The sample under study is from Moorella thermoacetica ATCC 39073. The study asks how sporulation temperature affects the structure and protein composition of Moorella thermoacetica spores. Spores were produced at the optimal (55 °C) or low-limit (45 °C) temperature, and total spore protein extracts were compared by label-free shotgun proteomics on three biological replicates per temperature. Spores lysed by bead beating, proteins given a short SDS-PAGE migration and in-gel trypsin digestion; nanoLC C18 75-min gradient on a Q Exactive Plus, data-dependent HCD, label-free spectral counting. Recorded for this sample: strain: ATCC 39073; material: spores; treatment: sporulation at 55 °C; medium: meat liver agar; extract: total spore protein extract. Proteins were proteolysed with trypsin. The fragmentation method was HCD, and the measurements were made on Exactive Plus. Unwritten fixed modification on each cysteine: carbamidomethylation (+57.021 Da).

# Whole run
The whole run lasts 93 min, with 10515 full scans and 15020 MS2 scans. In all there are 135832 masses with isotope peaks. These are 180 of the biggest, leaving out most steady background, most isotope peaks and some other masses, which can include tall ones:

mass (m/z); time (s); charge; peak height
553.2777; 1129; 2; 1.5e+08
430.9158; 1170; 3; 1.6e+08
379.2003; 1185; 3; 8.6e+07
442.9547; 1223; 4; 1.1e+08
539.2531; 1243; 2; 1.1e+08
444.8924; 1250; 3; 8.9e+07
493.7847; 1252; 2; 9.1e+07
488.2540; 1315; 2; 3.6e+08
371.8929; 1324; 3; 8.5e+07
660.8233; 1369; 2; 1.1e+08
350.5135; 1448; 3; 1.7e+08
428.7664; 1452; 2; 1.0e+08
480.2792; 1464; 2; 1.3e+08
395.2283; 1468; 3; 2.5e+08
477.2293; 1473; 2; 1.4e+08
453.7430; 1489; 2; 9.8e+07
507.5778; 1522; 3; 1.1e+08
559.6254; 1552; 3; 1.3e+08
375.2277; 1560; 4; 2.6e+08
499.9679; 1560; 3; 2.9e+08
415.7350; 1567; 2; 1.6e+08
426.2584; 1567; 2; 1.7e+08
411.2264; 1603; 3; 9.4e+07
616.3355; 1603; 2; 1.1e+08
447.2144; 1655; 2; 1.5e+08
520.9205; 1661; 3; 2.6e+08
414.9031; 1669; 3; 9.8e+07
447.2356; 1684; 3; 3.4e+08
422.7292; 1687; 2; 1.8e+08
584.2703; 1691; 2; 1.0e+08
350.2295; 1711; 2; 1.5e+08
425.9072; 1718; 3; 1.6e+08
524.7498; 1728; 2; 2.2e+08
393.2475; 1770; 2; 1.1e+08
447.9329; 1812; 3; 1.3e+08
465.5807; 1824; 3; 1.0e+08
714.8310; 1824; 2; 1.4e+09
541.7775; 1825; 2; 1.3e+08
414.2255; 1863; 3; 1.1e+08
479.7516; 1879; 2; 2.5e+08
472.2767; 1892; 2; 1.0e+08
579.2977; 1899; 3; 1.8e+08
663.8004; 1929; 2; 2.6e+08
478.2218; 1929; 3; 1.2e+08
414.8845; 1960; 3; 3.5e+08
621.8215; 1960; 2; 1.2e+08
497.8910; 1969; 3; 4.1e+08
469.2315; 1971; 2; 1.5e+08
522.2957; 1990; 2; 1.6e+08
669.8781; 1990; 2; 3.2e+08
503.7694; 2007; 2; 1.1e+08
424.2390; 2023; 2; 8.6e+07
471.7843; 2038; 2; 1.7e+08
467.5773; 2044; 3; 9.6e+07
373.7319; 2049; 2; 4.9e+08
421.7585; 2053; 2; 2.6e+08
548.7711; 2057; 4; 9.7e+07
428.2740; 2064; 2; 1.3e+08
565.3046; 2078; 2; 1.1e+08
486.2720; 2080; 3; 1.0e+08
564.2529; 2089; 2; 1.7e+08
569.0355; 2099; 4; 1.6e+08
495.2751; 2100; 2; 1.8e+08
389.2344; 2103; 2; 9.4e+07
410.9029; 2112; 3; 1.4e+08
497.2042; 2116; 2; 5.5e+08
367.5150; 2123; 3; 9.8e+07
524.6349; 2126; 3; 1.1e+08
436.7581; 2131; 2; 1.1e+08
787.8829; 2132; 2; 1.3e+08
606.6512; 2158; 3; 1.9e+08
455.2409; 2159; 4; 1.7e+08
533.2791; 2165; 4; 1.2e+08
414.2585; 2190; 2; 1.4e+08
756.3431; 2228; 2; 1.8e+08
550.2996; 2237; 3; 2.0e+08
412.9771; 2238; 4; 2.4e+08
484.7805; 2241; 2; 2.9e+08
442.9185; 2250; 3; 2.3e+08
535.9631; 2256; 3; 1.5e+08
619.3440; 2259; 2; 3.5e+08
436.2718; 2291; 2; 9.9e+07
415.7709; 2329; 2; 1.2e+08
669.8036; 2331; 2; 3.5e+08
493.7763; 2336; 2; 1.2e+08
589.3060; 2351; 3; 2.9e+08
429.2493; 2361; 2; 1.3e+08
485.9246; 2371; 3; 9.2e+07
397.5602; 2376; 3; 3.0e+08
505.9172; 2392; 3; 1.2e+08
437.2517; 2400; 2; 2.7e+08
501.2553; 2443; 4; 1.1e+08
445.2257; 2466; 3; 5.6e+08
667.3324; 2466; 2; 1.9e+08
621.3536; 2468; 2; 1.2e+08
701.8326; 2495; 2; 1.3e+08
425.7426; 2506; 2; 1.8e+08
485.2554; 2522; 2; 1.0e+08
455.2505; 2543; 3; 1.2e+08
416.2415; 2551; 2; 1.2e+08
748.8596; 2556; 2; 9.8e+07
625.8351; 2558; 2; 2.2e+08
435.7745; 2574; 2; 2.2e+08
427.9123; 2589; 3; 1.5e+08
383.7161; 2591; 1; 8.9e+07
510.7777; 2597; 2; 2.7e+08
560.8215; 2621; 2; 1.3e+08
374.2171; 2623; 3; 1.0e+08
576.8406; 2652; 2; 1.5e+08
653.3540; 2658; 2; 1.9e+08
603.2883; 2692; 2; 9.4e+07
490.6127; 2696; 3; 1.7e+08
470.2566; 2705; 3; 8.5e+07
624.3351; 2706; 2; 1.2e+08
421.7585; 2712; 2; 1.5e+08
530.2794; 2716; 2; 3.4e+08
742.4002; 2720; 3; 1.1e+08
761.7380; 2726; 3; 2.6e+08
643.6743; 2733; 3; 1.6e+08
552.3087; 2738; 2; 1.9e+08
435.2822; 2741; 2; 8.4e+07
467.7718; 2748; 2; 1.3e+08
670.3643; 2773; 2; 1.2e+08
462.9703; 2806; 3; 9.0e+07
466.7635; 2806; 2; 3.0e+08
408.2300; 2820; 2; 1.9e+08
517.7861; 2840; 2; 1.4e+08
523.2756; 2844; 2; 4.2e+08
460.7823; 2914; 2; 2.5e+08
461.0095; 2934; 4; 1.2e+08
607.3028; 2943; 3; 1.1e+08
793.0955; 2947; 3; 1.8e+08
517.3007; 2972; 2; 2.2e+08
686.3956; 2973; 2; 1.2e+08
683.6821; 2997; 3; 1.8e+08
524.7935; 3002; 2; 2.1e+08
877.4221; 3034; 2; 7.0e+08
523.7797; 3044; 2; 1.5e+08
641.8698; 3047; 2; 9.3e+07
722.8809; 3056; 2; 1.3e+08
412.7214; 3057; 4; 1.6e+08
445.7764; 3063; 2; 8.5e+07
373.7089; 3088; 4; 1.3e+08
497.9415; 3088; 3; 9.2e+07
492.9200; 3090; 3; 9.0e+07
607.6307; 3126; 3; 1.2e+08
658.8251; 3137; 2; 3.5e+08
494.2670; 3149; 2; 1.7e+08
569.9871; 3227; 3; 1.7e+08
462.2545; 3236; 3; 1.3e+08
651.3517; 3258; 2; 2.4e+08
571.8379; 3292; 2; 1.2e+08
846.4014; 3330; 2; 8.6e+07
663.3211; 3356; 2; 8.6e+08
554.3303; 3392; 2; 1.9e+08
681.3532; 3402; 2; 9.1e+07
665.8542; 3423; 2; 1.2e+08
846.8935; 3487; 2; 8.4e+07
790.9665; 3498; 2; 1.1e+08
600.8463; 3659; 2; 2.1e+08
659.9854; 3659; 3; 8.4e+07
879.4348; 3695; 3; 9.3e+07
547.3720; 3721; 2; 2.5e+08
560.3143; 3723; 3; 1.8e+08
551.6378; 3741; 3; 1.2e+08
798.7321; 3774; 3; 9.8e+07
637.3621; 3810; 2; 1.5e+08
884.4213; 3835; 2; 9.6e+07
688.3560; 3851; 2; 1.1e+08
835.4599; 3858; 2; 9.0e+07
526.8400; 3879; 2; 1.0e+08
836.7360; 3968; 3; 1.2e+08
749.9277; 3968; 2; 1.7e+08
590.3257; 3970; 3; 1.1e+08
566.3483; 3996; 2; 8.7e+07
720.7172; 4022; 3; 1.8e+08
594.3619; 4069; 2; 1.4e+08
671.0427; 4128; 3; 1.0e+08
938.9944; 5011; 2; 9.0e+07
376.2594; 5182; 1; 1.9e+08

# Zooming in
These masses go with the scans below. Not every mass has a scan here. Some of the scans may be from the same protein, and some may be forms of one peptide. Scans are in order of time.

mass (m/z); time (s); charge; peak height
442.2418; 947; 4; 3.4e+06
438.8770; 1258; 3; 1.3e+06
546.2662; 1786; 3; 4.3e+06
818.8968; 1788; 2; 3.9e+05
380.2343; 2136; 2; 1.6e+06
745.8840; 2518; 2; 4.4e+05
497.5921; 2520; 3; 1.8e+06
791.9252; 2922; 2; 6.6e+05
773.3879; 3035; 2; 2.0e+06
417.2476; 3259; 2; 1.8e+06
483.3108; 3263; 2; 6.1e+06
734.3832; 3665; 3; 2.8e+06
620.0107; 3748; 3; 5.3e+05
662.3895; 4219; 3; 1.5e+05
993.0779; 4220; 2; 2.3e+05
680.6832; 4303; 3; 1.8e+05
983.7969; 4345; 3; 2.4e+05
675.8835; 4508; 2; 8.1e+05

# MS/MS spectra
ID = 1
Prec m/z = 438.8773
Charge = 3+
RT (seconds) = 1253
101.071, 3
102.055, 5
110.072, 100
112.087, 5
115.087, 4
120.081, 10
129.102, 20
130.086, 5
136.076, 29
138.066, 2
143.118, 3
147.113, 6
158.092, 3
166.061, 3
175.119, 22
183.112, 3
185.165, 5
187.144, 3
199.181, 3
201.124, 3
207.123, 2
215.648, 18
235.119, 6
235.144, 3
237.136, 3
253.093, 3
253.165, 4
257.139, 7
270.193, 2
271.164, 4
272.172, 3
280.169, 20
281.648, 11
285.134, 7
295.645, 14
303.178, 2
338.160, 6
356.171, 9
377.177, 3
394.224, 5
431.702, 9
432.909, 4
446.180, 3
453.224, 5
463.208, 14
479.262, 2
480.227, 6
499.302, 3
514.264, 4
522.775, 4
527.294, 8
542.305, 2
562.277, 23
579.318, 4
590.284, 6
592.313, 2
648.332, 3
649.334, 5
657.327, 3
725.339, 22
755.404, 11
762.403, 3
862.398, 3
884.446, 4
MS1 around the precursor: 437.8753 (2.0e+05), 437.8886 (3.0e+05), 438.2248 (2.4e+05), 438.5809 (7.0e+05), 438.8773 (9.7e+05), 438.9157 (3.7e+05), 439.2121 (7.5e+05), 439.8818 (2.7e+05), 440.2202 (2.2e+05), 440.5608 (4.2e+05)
Ions assigned: 101.071: imm Q | 110.072: imm H | 112.087: imm R-NH3 | 120.081: imm F | 136.076: imm Y | 158.092: y1-NH3 | 175.119: y1 | 207.123: int PH-CO | 235.119: int PH | 257.139: a2 | 285.134: b2 | 295.645: b5(2+) | 303.178: y2 | 338.160: b3-H2O | 356.171: b3 | 377.177: b6(2+) | 431.702: y6(2+) | 446.180: y3-NH3 | 453.224: b4 | 463.208: y3 | 480.227: y7(2+) | 562.277: y4 | 590.284: b5 | 725.339: y5 | 862.398: y6
Ranking:
- HFAPHYVCQR - 0.99
From: Uncharacterized protein (MOOR_16020, A0A1J5JPN4, Neomoorella thermoacetica)

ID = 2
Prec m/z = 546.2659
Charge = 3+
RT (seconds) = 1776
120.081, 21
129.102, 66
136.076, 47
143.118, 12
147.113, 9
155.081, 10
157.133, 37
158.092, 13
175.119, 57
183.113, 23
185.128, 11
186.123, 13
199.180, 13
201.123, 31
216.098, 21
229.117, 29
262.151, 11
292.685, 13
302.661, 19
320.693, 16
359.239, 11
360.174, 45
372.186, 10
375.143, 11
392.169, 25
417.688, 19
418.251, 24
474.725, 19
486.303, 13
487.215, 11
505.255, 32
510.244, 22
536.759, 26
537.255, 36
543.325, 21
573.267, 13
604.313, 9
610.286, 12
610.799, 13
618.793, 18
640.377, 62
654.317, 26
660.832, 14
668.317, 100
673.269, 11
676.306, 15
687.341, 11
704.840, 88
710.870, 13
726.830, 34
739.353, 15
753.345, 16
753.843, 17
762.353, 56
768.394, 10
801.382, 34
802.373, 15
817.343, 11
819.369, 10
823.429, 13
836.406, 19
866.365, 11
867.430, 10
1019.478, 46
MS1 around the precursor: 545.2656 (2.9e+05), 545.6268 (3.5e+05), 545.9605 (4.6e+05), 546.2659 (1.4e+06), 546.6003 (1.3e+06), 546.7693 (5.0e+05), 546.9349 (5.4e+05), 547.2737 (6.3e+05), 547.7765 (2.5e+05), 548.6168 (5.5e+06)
Ions assigned: 136.076: imm Y | 158.092: y1-NH3 | 175.119: y1 | 201.123: a2 | 229.117: b2 | 375.143: y3-NH3 | 392.169: y3 | 505.255: y4 | 610.799: y10(2+) | 654.317: y11(2+) | 668.317: y5 | 687.341: b6 | 704.840: y12(2+) | 739.353: y6 | 753.345: y13-H2O(2+) | 753.843: y13-NH3(2+) | 762.353: y13(2+) | 801.382: b7 | 836.406: y7
Ranking:
- LDTSNRNPAYLCGR - 0.99
From: CRISPR-associated protein, Csd1 family (Moth_0496, Q2RL63)

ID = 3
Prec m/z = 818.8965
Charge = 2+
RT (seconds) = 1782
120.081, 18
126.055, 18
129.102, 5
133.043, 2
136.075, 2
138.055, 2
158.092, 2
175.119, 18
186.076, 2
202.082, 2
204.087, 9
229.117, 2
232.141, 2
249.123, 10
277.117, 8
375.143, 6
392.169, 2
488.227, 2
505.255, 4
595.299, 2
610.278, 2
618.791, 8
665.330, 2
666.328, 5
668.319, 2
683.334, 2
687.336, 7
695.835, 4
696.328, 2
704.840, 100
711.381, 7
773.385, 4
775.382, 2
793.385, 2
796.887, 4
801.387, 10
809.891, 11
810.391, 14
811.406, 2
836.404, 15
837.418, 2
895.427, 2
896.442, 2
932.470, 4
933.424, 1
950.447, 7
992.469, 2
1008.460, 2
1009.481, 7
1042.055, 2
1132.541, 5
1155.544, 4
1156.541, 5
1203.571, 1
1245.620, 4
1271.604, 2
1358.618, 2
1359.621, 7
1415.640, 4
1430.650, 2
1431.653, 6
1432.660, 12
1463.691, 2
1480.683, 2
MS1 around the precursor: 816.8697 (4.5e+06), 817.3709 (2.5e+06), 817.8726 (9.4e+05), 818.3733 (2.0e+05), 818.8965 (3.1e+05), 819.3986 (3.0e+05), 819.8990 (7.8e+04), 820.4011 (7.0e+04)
The same neutral mass as scan 2, at another charge and at about the same time. Recurring here: that scan's b6, b7, y1, y3, y4, y5, y7 and y12(2+).
Ions assigned: 133.043: imm C(cam) | 136.075: imm Y | 158.092: y1-NH3 | 175.119: y1 | 202.082: int SN | 229.117: b2 | 232.141: y2 | 375.143: y3-NH3 | 392.169: y3 | 488.227: y4-NH3 | 505.255: y4 | 668.319: y5 | 687.336: b6 | 695.835: y12-H2O(2+) | 696.328: y12-NH3(2+) | 704.840: y12(2+) | 773.385: a7 | 801.387: b7 | 809.891: prec-H2O(2+) | 810.391: prec-NH3(2+) | 836.404: y7 | 933.424: y8-NH3 | 950.447: y8 | 1132.541: b10 | 1203.571: y10-NH3 | 1245.620: b11
Ranking:
- LDTSNRNPAYLCGR - 0.99
From: CRISPR-associated protein, Csd1 family (Moth_0496, Q2RL63)

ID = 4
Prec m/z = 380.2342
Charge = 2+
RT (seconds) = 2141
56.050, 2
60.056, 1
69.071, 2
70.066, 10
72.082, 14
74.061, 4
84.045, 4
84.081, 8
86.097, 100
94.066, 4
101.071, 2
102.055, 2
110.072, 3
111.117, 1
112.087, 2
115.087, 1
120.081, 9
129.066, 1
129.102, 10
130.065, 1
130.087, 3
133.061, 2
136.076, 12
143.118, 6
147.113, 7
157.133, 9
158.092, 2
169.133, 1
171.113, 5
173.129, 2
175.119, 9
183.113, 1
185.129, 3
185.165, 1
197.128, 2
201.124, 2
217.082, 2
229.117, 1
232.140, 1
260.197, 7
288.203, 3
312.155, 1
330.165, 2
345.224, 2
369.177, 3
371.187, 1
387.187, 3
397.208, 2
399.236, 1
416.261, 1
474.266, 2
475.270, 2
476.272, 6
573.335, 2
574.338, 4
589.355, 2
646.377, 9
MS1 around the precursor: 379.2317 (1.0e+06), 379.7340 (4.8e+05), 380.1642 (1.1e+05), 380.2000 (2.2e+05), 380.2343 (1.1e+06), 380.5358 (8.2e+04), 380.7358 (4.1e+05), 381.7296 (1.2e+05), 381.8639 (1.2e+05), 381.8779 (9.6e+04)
Ions assigned: 84.045: imm E-H2O | 84.081: imm K-NH3 | 86.097: imm L/I | 102.055: imm E | 129.102: y1-H2O | 130.087: y1-NH3 | 143.118: a2 | 147.113: y1 | 171.113: b2 | 173.129: int IS-CO | 183.113: int IS-H2O | 201.124: int IS | 217.082: int SE | 260.197: y2 | 312.155: int ISE-H2O | 330.165: int ISE | 387.187: int GISE | 476.272: y4 | 589.355: y5 | 646.377: y6
Ranking:
- LGISEIK - 0.98
From: Uncharacterized protein (MOOR_16020, A0A1J5JPN4, Neomoorella thermoacetica)

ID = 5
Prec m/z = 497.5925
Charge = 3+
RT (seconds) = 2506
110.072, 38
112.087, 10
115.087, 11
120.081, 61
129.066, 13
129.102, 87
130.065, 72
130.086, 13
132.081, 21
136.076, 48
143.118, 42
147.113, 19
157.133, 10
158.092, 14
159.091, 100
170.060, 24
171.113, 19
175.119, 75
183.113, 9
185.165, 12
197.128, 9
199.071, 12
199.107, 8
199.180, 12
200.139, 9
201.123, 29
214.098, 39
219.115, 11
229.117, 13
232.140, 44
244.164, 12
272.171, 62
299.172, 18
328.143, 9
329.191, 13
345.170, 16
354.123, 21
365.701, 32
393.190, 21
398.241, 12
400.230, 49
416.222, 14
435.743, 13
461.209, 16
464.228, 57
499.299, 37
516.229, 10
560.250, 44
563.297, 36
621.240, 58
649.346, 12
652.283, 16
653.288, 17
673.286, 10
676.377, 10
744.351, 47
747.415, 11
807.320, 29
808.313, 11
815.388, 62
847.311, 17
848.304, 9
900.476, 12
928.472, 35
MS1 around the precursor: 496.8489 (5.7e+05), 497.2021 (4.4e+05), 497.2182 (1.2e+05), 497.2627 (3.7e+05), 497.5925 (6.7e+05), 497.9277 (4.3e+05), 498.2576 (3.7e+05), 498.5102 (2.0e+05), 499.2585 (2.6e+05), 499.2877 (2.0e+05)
Ions assigned: 112.087: imm R-NH3 | 158.092: y1-NH3 | 175.119: y1 | 329.191: y3-CH4SO | 365.701: y7-NH3(2+) | 393.190: y3 | 400.230: y4-CH4SO | 464.228: y4 | 499.299: y5-CH4SO | 563.297: y5 | 676.377: y6 | 744.351: b6 | 747.415: y7 | 815.388: b7 | 900.476: a8 | 928.472: b8
Ranking:
- TREEIDALVAAM(+15.99)R - 0.99
From: Probable glycine dehydrogenase (decarboxylating) subunit 1 (gcvPA, Q2RH48)

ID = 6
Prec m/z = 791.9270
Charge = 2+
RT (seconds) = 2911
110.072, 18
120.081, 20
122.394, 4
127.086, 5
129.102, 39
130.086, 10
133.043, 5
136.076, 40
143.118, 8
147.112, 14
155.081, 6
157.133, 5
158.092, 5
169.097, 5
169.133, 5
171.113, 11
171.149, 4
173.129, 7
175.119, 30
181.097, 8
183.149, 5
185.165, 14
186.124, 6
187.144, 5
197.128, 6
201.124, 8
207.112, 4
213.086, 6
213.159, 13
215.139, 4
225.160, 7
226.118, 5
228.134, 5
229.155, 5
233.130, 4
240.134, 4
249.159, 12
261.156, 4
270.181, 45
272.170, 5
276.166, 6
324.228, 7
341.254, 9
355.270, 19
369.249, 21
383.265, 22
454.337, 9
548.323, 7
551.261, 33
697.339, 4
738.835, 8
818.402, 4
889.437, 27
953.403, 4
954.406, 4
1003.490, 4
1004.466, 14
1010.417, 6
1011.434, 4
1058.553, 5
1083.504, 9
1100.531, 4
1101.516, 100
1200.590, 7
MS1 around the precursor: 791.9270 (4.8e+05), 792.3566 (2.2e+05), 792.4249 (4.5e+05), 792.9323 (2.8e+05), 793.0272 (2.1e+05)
Ions assigned: 143.118: a2 | 158.092: y1-NH3 | 169.133: int VP-CO | 171.113: b2 | 175.119: y1 | 185.165: int VI-CO | 197.128: int VP | 213.086: int PD | 213.159: int VI | 228.134: int QV | 270.181: b3 | 276.166: y2 | 355.270: a4 | 369.249: int GVIV | 383.265: b4 | 551.261: y10(2+) | 818.402: y7 | 889.437: y8 | 1004.466: y9 | 1083.504: y10-H2O | 1101.516: y10 | 1200.590: y11
Ranking:
- LGVIVPDAGQVEETR - 0.99
From: AroM (Moth_0212, Q2RLZ2)

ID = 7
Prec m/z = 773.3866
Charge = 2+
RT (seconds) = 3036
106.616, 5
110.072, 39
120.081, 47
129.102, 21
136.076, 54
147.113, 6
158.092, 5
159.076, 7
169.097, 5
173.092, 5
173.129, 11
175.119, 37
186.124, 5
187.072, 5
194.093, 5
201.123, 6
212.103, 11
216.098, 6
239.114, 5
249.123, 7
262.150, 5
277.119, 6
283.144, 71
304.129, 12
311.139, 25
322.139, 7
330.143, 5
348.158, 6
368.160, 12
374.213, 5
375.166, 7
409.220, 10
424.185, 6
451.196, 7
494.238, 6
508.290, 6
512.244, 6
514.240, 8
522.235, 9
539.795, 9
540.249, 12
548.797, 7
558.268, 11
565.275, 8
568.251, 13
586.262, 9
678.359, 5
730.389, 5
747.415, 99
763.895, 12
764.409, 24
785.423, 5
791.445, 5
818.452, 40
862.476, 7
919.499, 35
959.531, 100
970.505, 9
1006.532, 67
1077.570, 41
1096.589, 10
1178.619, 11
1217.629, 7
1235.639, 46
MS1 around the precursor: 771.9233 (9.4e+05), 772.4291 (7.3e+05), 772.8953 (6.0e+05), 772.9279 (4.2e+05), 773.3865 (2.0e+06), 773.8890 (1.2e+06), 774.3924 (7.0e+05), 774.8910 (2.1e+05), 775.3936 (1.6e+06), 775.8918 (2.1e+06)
Ions assigned: 120.081: imm F | 136.076: imm Y | 158.092: y1-NH3 | 159.076: int GT | 169.097: int AP | 173.092: int TA | 175.119: y1 | 262.150: y2 | 283.144: a2 | 304.129: int YGT-H2O | 311.139: b2 | 322.139: int YGT | 368.160: b3 | 374.213: y7(2+) | 409.220: y3 | 451.196: b4-H2O | 508.290: y4 | 522.235: b5-H2O | 540.249: b5 | 730.389: y7-NH3 | 747.415: y7 | 818.452: y8 | 919.499: y9 | 1006.532: y10 | 1077.570: y11 | 1178.619: y12 | 1217.629: y13-H2O | 1235.639: y13
Ranking:
- FYGTASTAPAAVFSR - 0.99
From: CRISPR-associated protein, Csd1 family (Moth_0496, Q2RL63)

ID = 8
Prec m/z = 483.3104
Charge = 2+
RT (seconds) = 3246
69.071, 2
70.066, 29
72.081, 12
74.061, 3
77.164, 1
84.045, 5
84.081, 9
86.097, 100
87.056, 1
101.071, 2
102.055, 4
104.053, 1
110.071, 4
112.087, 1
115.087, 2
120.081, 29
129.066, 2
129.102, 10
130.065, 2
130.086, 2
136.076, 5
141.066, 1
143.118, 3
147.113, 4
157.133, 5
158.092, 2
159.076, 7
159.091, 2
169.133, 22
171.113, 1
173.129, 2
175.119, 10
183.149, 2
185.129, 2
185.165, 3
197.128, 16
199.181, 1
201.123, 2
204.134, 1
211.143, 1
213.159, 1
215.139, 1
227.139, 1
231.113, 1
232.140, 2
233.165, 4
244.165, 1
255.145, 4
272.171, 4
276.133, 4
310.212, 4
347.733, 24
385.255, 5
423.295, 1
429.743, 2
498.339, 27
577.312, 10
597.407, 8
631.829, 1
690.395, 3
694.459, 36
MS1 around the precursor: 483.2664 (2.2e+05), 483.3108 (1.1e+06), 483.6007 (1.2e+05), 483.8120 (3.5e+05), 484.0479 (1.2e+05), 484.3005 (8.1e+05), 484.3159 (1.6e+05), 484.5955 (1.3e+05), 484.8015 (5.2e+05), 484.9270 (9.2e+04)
Ions assigned: 70.066: imm P | 72.081: imm V | 74.061: a1 | 86.097: imm L/I | 112.087: imm R-NH3 | 141.066: b2-H2O | 143.118: int GI-CO | 158.092: y1-NH3 | 159.076: b2 | 169.133: int PV-CO | 171.113: int GI | 175.119: y1 | 183.149: int IP-CO | 185.165: int VI-CO | 197.128: int PV | 211.143: int IP | 213.159: int VI | 244.165: a3 | 255.145: y2-NH3 | 272.171: y2 | 310.212: int IPV | 347.733: y6(2+) | 385.255: y3 | 423.295: int IPVI | 498.339: y4 | 597.407: y5
Ranking:
- TGIPVILPR - 0.99
From: AroM (Moth_0212, Q2RLZ2)

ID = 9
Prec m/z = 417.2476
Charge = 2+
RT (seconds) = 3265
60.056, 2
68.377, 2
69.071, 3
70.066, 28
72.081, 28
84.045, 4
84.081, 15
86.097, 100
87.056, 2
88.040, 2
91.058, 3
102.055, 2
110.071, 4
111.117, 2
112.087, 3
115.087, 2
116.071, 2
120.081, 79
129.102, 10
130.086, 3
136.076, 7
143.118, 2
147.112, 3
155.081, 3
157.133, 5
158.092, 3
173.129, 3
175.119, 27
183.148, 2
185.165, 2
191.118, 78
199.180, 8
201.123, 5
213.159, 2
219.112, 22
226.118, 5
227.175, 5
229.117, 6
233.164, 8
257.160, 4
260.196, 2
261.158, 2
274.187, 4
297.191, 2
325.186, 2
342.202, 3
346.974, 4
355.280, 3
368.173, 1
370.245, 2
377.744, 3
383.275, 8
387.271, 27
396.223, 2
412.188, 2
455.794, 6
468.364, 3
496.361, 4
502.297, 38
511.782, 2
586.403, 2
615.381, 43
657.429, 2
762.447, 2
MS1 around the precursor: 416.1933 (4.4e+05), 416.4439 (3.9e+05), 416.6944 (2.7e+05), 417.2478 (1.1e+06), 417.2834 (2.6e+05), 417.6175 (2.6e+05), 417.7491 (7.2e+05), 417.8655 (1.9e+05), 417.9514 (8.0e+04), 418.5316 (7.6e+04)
Ions assigned: 72.081: imm V | 86.097: imm L/I | 88.040: imm D | 112.087: imm R-NH3 | 120.081: imm F | 158.092: y1-NH3 | 175.119: y1 | 185.165: int LV-CO | 191.118: a2 | 201.123: int ID-CO | 213.159: int LV | 219.112: b2 | 229.117: int ID | 233.164: int FI-CO | 257.160: y2-NH3 | 261.158: int FI | 274.187: y2 | 342.202: int IDL | 370.245: y3-NH3 | 387.271: y3 | 502.297: y4 | 615.381: y5 | 762.447: y6
Ranking:
- AFIDLVR - 0.99
From: CRISPR-associated protein, Csd1 family (Moth_0496, Q2RL63)

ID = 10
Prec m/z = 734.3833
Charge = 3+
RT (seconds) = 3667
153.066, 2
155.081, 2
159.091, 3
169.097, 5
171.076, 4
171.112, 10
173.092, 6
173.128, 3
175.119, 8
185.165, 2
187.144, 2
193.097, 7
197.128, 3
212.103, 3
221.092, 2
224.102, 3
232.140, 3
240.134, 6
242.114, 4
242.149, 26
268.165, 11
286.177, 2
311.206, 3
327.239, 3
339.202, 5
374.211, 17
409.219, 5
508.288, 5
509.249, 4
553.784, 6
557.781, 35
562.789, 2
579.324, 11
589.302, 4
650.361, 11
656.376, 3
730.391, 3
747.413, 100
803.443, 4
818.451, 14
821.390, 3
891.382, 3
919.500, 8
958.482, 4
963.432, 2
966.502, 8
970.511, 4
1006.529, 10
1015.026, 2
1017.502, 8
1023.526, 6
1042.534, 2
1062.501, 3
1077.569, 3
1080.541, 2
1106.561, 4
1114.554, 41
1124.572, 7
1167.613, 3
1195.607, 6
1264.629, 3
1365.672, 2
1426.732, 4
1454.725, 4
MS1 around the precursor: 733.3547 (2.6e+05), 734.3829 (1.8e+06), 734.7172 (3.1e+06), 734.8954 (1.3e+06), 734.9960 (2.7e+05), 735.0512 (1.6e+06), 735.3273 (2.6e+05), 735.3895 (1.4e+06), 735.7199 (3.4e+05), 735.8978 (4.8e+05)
Relative to scan 7, the neutral mass is about 655.37 Da heavier. Recurring here: that scan's y3, y4, y7, y7(2+), y8, y9, y10 and y11. Shifted by that mass: that scan's b2 to 966.502 (b8 here), b3 to 1023.526 (b9 here), b5 to 1195.607 (b11 here).
Ions assigned: 155.081: b2-H2O | 169.097: int AP | 171.112: int AV | 173.092: b2 | 175.119: y1 | 193.097: int YG-CO | 221.092: int YG | 240.134: int APA | 242.149: int AAV | 268.165: b3-H2O | 286.177: b3 | 339.202: int PAAV | 374.211: y7(2+) | 409.219: y3 | 508.288: y4 | 553.784: b10-H2O(2+) | 562.789: b10(2+) | 579.324: y5 | 589.302: b11-H2O(2+) | 650.361: y6 | 656.376: b6 | 730.391: y7-NH3 | 747.413: y7 | 803.443: b7 | 818.451: y8 | 919.500: y9 | 958.482: y18(2+) | 966.502: b8 | 1006.529: y10 | 1015.026: y19(2+) | 1023.526: b9 | 1077.569: y11 | 1106.561: b10-H2O | 1124.572: b10 | 1167.613: a11 | 1195.607: b11 | 1264.629: b12-H2O | 1365.672: b13-H2O | 1426.732: a14 | 1454.725: b14
Ranking:
- ATIVDRFYGTASTAPAAVFSR - 0.99
From: CRISPR-associated protein, Csd1 family (Moth_0496, Q2RL63)

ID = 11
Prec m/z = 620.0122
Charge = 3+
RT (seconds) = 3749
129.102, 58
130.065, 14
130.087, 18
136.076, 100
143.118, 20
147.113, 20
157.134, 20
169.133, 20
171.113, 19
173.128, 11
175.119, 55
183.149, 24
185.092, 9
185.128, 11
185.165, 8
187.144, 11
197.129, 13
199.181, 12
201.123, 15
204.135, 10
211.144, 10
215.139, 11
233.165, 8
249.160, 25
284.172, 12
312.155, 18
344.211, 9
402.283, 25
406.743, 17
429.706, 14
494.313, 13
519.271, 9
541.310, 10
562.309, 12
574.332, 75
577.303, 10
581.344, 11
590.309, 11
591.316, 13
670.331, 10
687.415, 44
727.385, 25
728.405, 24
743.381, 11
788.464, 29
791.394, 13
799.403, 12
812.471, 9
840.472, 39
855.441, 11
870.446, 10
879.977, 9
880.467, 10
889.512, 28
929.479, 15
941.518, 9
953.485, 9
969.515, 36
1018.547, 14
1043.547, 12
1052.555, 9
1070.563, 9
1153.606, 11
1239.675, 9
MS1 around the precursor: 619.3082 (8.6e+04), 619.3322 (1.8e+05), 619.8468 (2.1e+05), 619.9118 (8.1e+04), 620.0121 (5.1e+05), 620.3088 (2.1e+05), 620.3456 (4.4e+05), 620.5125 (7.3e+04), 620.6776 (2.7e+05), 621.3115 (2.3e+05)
Ions assigned: 143.118: a2 | 171.113: b2 | 175.119: y1 | 344.211: y6(2+) | 402.283: y3 | 541.310: b5 | 574.332: y5 | 577.303: b10-H2O(2+) | 687.415: y6 | 727.385: b6 | 788.464: y7 | 840.472: b7 | 879.977: y15(2+) | 889.512: y8 | 941.518: a8 | 969.515: b8 | 1018.547: y9 | 1052.555: b9-H2O | 1070.563: b9 | 1153.606: b10-H2O
Ranking:
- VAVRDWLETTLGDVKR - 0.99
From: CRISPR-associated protein, Csd1 family (Moth_0496, Q2RL63)

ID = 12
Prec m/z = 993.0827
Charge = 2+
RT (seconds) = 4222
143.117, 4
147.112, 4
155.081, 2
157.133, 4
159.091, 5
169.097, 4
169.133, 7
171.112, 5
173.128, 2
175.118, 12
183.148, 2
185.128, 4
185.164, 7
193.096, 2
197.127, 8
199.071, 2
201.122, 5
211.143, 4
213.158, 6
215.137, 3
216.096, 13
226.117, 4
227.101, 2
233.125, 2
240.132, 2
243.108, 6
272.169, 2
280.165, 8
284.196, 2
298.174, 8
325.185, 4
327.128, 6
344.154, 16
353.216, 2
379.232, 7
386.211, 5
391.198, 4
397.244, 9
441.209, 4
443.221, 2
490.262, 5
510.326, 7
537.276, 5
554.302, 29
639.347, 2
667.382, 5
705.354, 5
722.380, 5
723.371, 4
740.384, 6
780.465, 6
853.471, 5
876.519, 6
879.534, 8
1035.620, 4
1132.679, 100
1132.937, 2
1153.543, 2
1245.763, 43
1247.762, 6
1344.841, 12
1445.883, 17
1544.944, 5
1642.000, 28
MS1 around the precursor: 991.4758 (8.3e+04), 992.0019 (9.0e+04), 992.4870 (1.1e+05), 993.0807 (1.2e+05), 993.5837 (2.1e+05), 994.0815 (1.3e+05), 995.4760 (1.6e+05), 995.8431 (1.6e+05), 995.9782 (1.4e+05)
Ions assigned: 155.081: int PG | 169.097: int PA | 169.133: int PV-CO | 173.128: int VT-CO | 175.118: y1 | 183.148: int LP-CO | 185.164: int VL-CO | 197.127: int PV | 199.071: b2-NH3 | 201.122: int VT | 211.143: int LP | 213.158: int VL | 216.096: b2 | 226.117: int QP | 243.108: int NQ | 280.165: int PVT-H2O | 298.174: int PVT | 325.185: int QPV | 327.128: b3-NH3 | 344.154: b3 | 353.216: int PGVV | 379.232: int LPAP | 386.211: y3 | 397.244: int PVTV | 441.209: b4 | 510.326: int PVTVL | 537.276: y5-NH3 | 554.302: y5 | 667.382: y6 | 722.380: b7-H2O | 723.371: b7-NH3 | 740.384: b7 | 780.465: y7 | 853.471: b8 | 876.519: y17-H2O(2+) | 879.534: y8 | 1035.620: y10 | 1132.679: y11 | 1245.763: y12 | 1344.841: y13 | 1445.883: y14 | 1544.944: y15 | 1642.000: y16
Ranking:
- TNQPVTVLPGVVLLPAPNR - 0.99
From: Nuclease SbcCD subunit D (Moth_1789, Q2RHJ9)

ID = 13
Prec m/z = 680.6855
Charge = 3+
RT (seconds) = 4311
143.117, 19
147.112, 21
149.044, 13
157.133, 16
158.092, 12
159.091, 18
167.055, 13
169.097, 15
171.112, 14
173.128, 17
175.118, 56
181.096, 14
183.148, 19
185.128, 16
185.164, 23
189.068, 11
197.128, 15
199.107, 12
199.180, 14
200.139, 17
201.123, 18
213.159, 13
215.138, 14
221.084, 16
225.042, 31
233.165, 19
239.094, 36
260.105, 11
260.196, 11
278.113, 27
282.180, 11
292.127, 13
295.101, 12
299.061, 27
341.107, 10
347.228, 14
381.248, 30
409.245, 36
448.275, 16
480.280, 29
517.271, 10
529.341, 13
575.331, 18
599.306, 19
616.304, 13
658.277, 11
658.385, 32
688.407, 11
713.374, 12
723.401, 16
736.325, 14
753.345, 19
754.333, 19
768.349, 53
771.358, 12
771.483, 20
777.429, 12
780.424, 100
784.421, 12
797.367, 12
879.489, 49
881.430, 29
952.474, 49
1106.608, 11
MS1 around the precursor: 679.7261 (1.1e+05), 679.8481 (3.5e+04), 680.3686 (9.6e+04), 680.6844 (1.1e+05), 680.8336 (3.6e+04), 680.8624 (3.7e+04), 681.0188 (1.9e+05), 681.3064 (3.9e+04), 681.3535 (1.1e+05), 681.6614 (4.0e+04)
Ions assigned: 147.112: y1 | 260.196: y2 | 341.107: b3-NH3 | 347.228: y3 | 448.275: y4 | 658.277: b7 | 723.401: y6 | 753.345: b8-H2O | 754.333: b8-NH3 | 771.358: b8 | 780.424: y7 | 879.489: y8 | 1106.608: y10
Ranking:
- QDNAAGTLYNLVGFQTSLK - 0.99
From: Methylenetetrahydrofolate--tRNA-(uracil-5-)-methyltransferase TrmFO (trmFO, Q2RJP8)

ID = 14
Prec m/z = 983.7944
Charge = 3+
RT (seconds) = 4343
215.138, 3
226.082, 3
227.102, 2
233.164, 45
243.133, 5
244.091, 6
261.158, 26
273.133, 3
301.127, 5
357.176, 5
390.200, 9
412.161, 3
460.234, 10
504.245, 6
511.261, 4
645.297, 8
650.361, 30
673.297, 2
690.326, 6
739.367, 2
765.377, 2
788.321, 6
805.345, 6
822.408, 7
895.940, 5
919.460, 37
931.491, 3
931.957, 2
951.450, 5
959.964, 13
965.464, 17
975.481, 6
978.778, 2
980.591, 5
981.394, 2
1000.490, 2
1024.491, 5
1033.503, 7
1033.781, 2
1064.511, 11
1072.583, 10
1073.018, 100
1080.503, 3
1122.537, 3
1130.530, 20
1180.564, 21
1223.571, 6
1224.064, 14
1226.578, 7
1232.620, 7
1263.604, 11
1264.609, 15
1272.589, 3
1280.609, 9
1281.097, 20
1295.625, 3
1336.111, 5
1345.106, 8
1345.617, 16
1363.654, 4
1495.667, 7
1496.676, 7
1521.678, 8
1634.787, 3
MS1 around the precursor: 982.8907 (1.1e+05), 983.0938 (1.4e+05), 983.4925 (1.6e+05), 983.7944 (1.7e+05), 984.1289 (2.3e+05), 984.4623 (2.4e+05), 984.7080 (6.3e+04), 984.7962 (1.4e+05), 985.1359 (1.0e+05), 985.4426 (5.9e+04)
Ions assigned: 215.138: int LT | 226.082: int EN-H2O | 227.102: int PE | 233.164: a2 | 243.133: int LE | 244.091: int EN | 261.158: b2 | 273.133: int NW-CO | 301.127: int NW | 357.176: int LEN | 390.200: b3 | 460.234: y8(2+) | 504.245: b4 | 511.261: int PEGAR | 650.361: y5 | 673.297: b5-NH3 | 690.326: b5 | 765.377: y6 | 788.321: b6-NH3 | 805.345: b6 | 822.408: y7 | 895.940: y15(2+) | 919.460: y8 | 951.450: y17-NH3(2+) | 959.964: y17(2+) | 1024.491: y18(2+) | 1033.503: y9 | 1073.018: y19(2+) | 1130.530: y20(2+) | 1180.564: y10 | 1223.571: y21(2+) | 1224.064: y21(2+)+i | 1280.609: y22(2+) | 1336.111: y23-H2O(2+) | 1345.106: y23(2+) | 1345.617: y23(2+)+i | 1521.678: y13 | 1634.787: y14
Ranking:
- FLENWDPEGARLPEDFNPGDNLTFR - 0.99
From: CRISPR-associated protein, Csd1 family (Moth_0496, Q2RL63)

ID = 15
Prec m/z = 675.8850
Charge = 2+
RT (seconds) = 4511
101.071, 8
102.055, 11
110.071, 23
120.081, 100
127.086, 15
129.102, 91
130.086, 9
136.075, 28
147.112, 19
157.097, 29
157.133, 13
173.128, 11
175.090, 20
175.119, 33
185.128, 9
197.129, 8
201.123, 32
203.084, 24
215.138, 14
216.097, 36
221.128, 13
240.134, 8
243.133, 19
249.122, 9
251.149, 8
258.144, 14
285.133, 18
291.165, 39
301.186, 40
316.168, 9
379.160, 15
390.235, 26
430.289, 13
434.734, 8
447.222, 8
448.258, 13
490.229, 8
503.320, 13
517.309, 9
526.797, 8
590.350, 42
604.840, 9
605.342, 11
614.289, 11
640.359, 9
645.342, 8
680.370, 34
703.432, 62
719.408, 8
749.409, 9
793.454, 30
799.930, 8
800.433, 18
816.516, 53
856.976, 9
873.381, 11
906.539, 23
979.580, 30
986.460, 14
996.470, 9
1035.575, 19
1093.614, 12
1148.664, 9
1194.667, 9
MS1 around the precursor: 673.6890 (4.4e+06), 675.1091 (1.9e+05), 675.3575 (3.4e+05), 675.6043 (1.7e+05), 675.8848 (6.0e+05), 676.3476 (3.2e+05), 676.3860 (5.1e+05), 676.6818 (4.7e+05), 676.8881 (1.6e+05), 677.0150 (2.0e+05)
Ions assigned: 129.102: a2 | 130.086: y1-NH3 | 136.075: imm Y | 147.112: y1 | 157.097: b2 | 240.134: b3-H2O | 258.144: b3 | 291.165: y3 | 379.160: int TNY | 390.235: y4 | 503.320: y5 | 590.350: y6 | 703.432: y7 | 816.516: y8 | 979.580: y9 | 1093.614: y10 | 1194.667: y11
Ranking:
- GVTNYLLSLVGSK - 0.99
From: Uncharacterized protein (MOOR_16020, A0A1J5JPN4, Neomoorella thermoacetica)

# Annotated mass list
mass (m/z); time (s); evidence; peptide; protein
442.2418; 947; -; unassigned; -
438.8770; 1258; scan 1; HFAPHYVCQR; Uncharacterized protein (A0A1J5JPN4)
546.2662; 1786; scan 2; LDTSNRNPAYLCGR; CRISPR-associated protein, Csd1 family (Q2RL63)
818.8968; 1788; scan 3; LDTSNRNPAYLCGR; CRISPR-associated protein, Csd1 family (Q2RL63)
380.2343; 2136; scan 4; LGISEIK; Uncharacterized protein (A0A1J5JPN4)
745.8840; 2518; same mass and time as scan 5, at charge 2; TREEIDALVAAM(+15.99)R; gcvPA
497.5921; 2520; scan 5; TREEIDALVAAM(+15.99)R; gcvPA
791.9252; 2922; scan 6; LGVIVPDAGQVEETR; AroM (Q2RLZ2)
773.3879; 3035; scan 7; FYGTASTAPAAVFSR; CRISPR-associated protein, Csd1 family (Q2RL63)
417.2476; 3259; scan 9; AFIDLVR; CRISPR-associated protein, Csd1 family (Q2RL63)
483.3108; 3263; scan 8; TGIPVILPR; AroM (Q2RLZ2)
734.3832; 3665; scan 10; ATIVDRFYGTASTAPAAVFSR; CRISPR-associated protein, Csd1 family (Q2RL63)
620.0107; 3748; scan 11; VAVRDWLETTLGDVKR; CRISPR-associated protein, Csd1 family (Q2RL63)
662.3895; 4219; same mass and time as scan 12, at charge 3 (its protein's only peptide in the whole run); TNQPVTVLPGVVLLPAPNR; Nuclease SbcCD subunit D (Q2RHJ9) (rests on one peptide)
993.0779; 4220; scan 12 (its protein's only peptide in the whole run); TNQPVTVLPGVVLLPAPNR; Nuclease SbcCD subunit D (Q2RHJ9) (rests on one peptide)
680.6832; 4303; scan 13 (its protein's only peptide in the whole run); QDNAAGTLYNLVGFQTSLK; trmFO (rests on one peptide)
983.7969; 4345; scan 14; FLENWDPEGARLPEDFNPGDNLTFR; CRISPR-associated protein, Csd1 family (Q2RL63)
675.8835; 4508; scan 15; GVTNYLLSLVGSK; Uncharacterized protein (A0A1J5JPN4)

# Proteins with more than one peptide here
- Scans 1, 4 and 15: 3 peptides of Uncharacterized protein (MOOR_16020, A0A1J5JPN4, Neomoorella thermoacetica). These scans cover residues 20-49 of its 130 residues.
- Scans 2, 3, 7, 9, 10, 11 and 14: 6 peptides of CRISPR-associated protein, Csd1 family (Moth_0496, Q2RL63). These scans cover residues 99-105, 122-146, 314-329, 434-447 and 465-485 of its 560 residues.
- Scans 6 and 8: 2 peptides of AroM (Moth_0212, Q2RLZ2). These scans cover residues 131-145 and 203-211 of its 223 residues.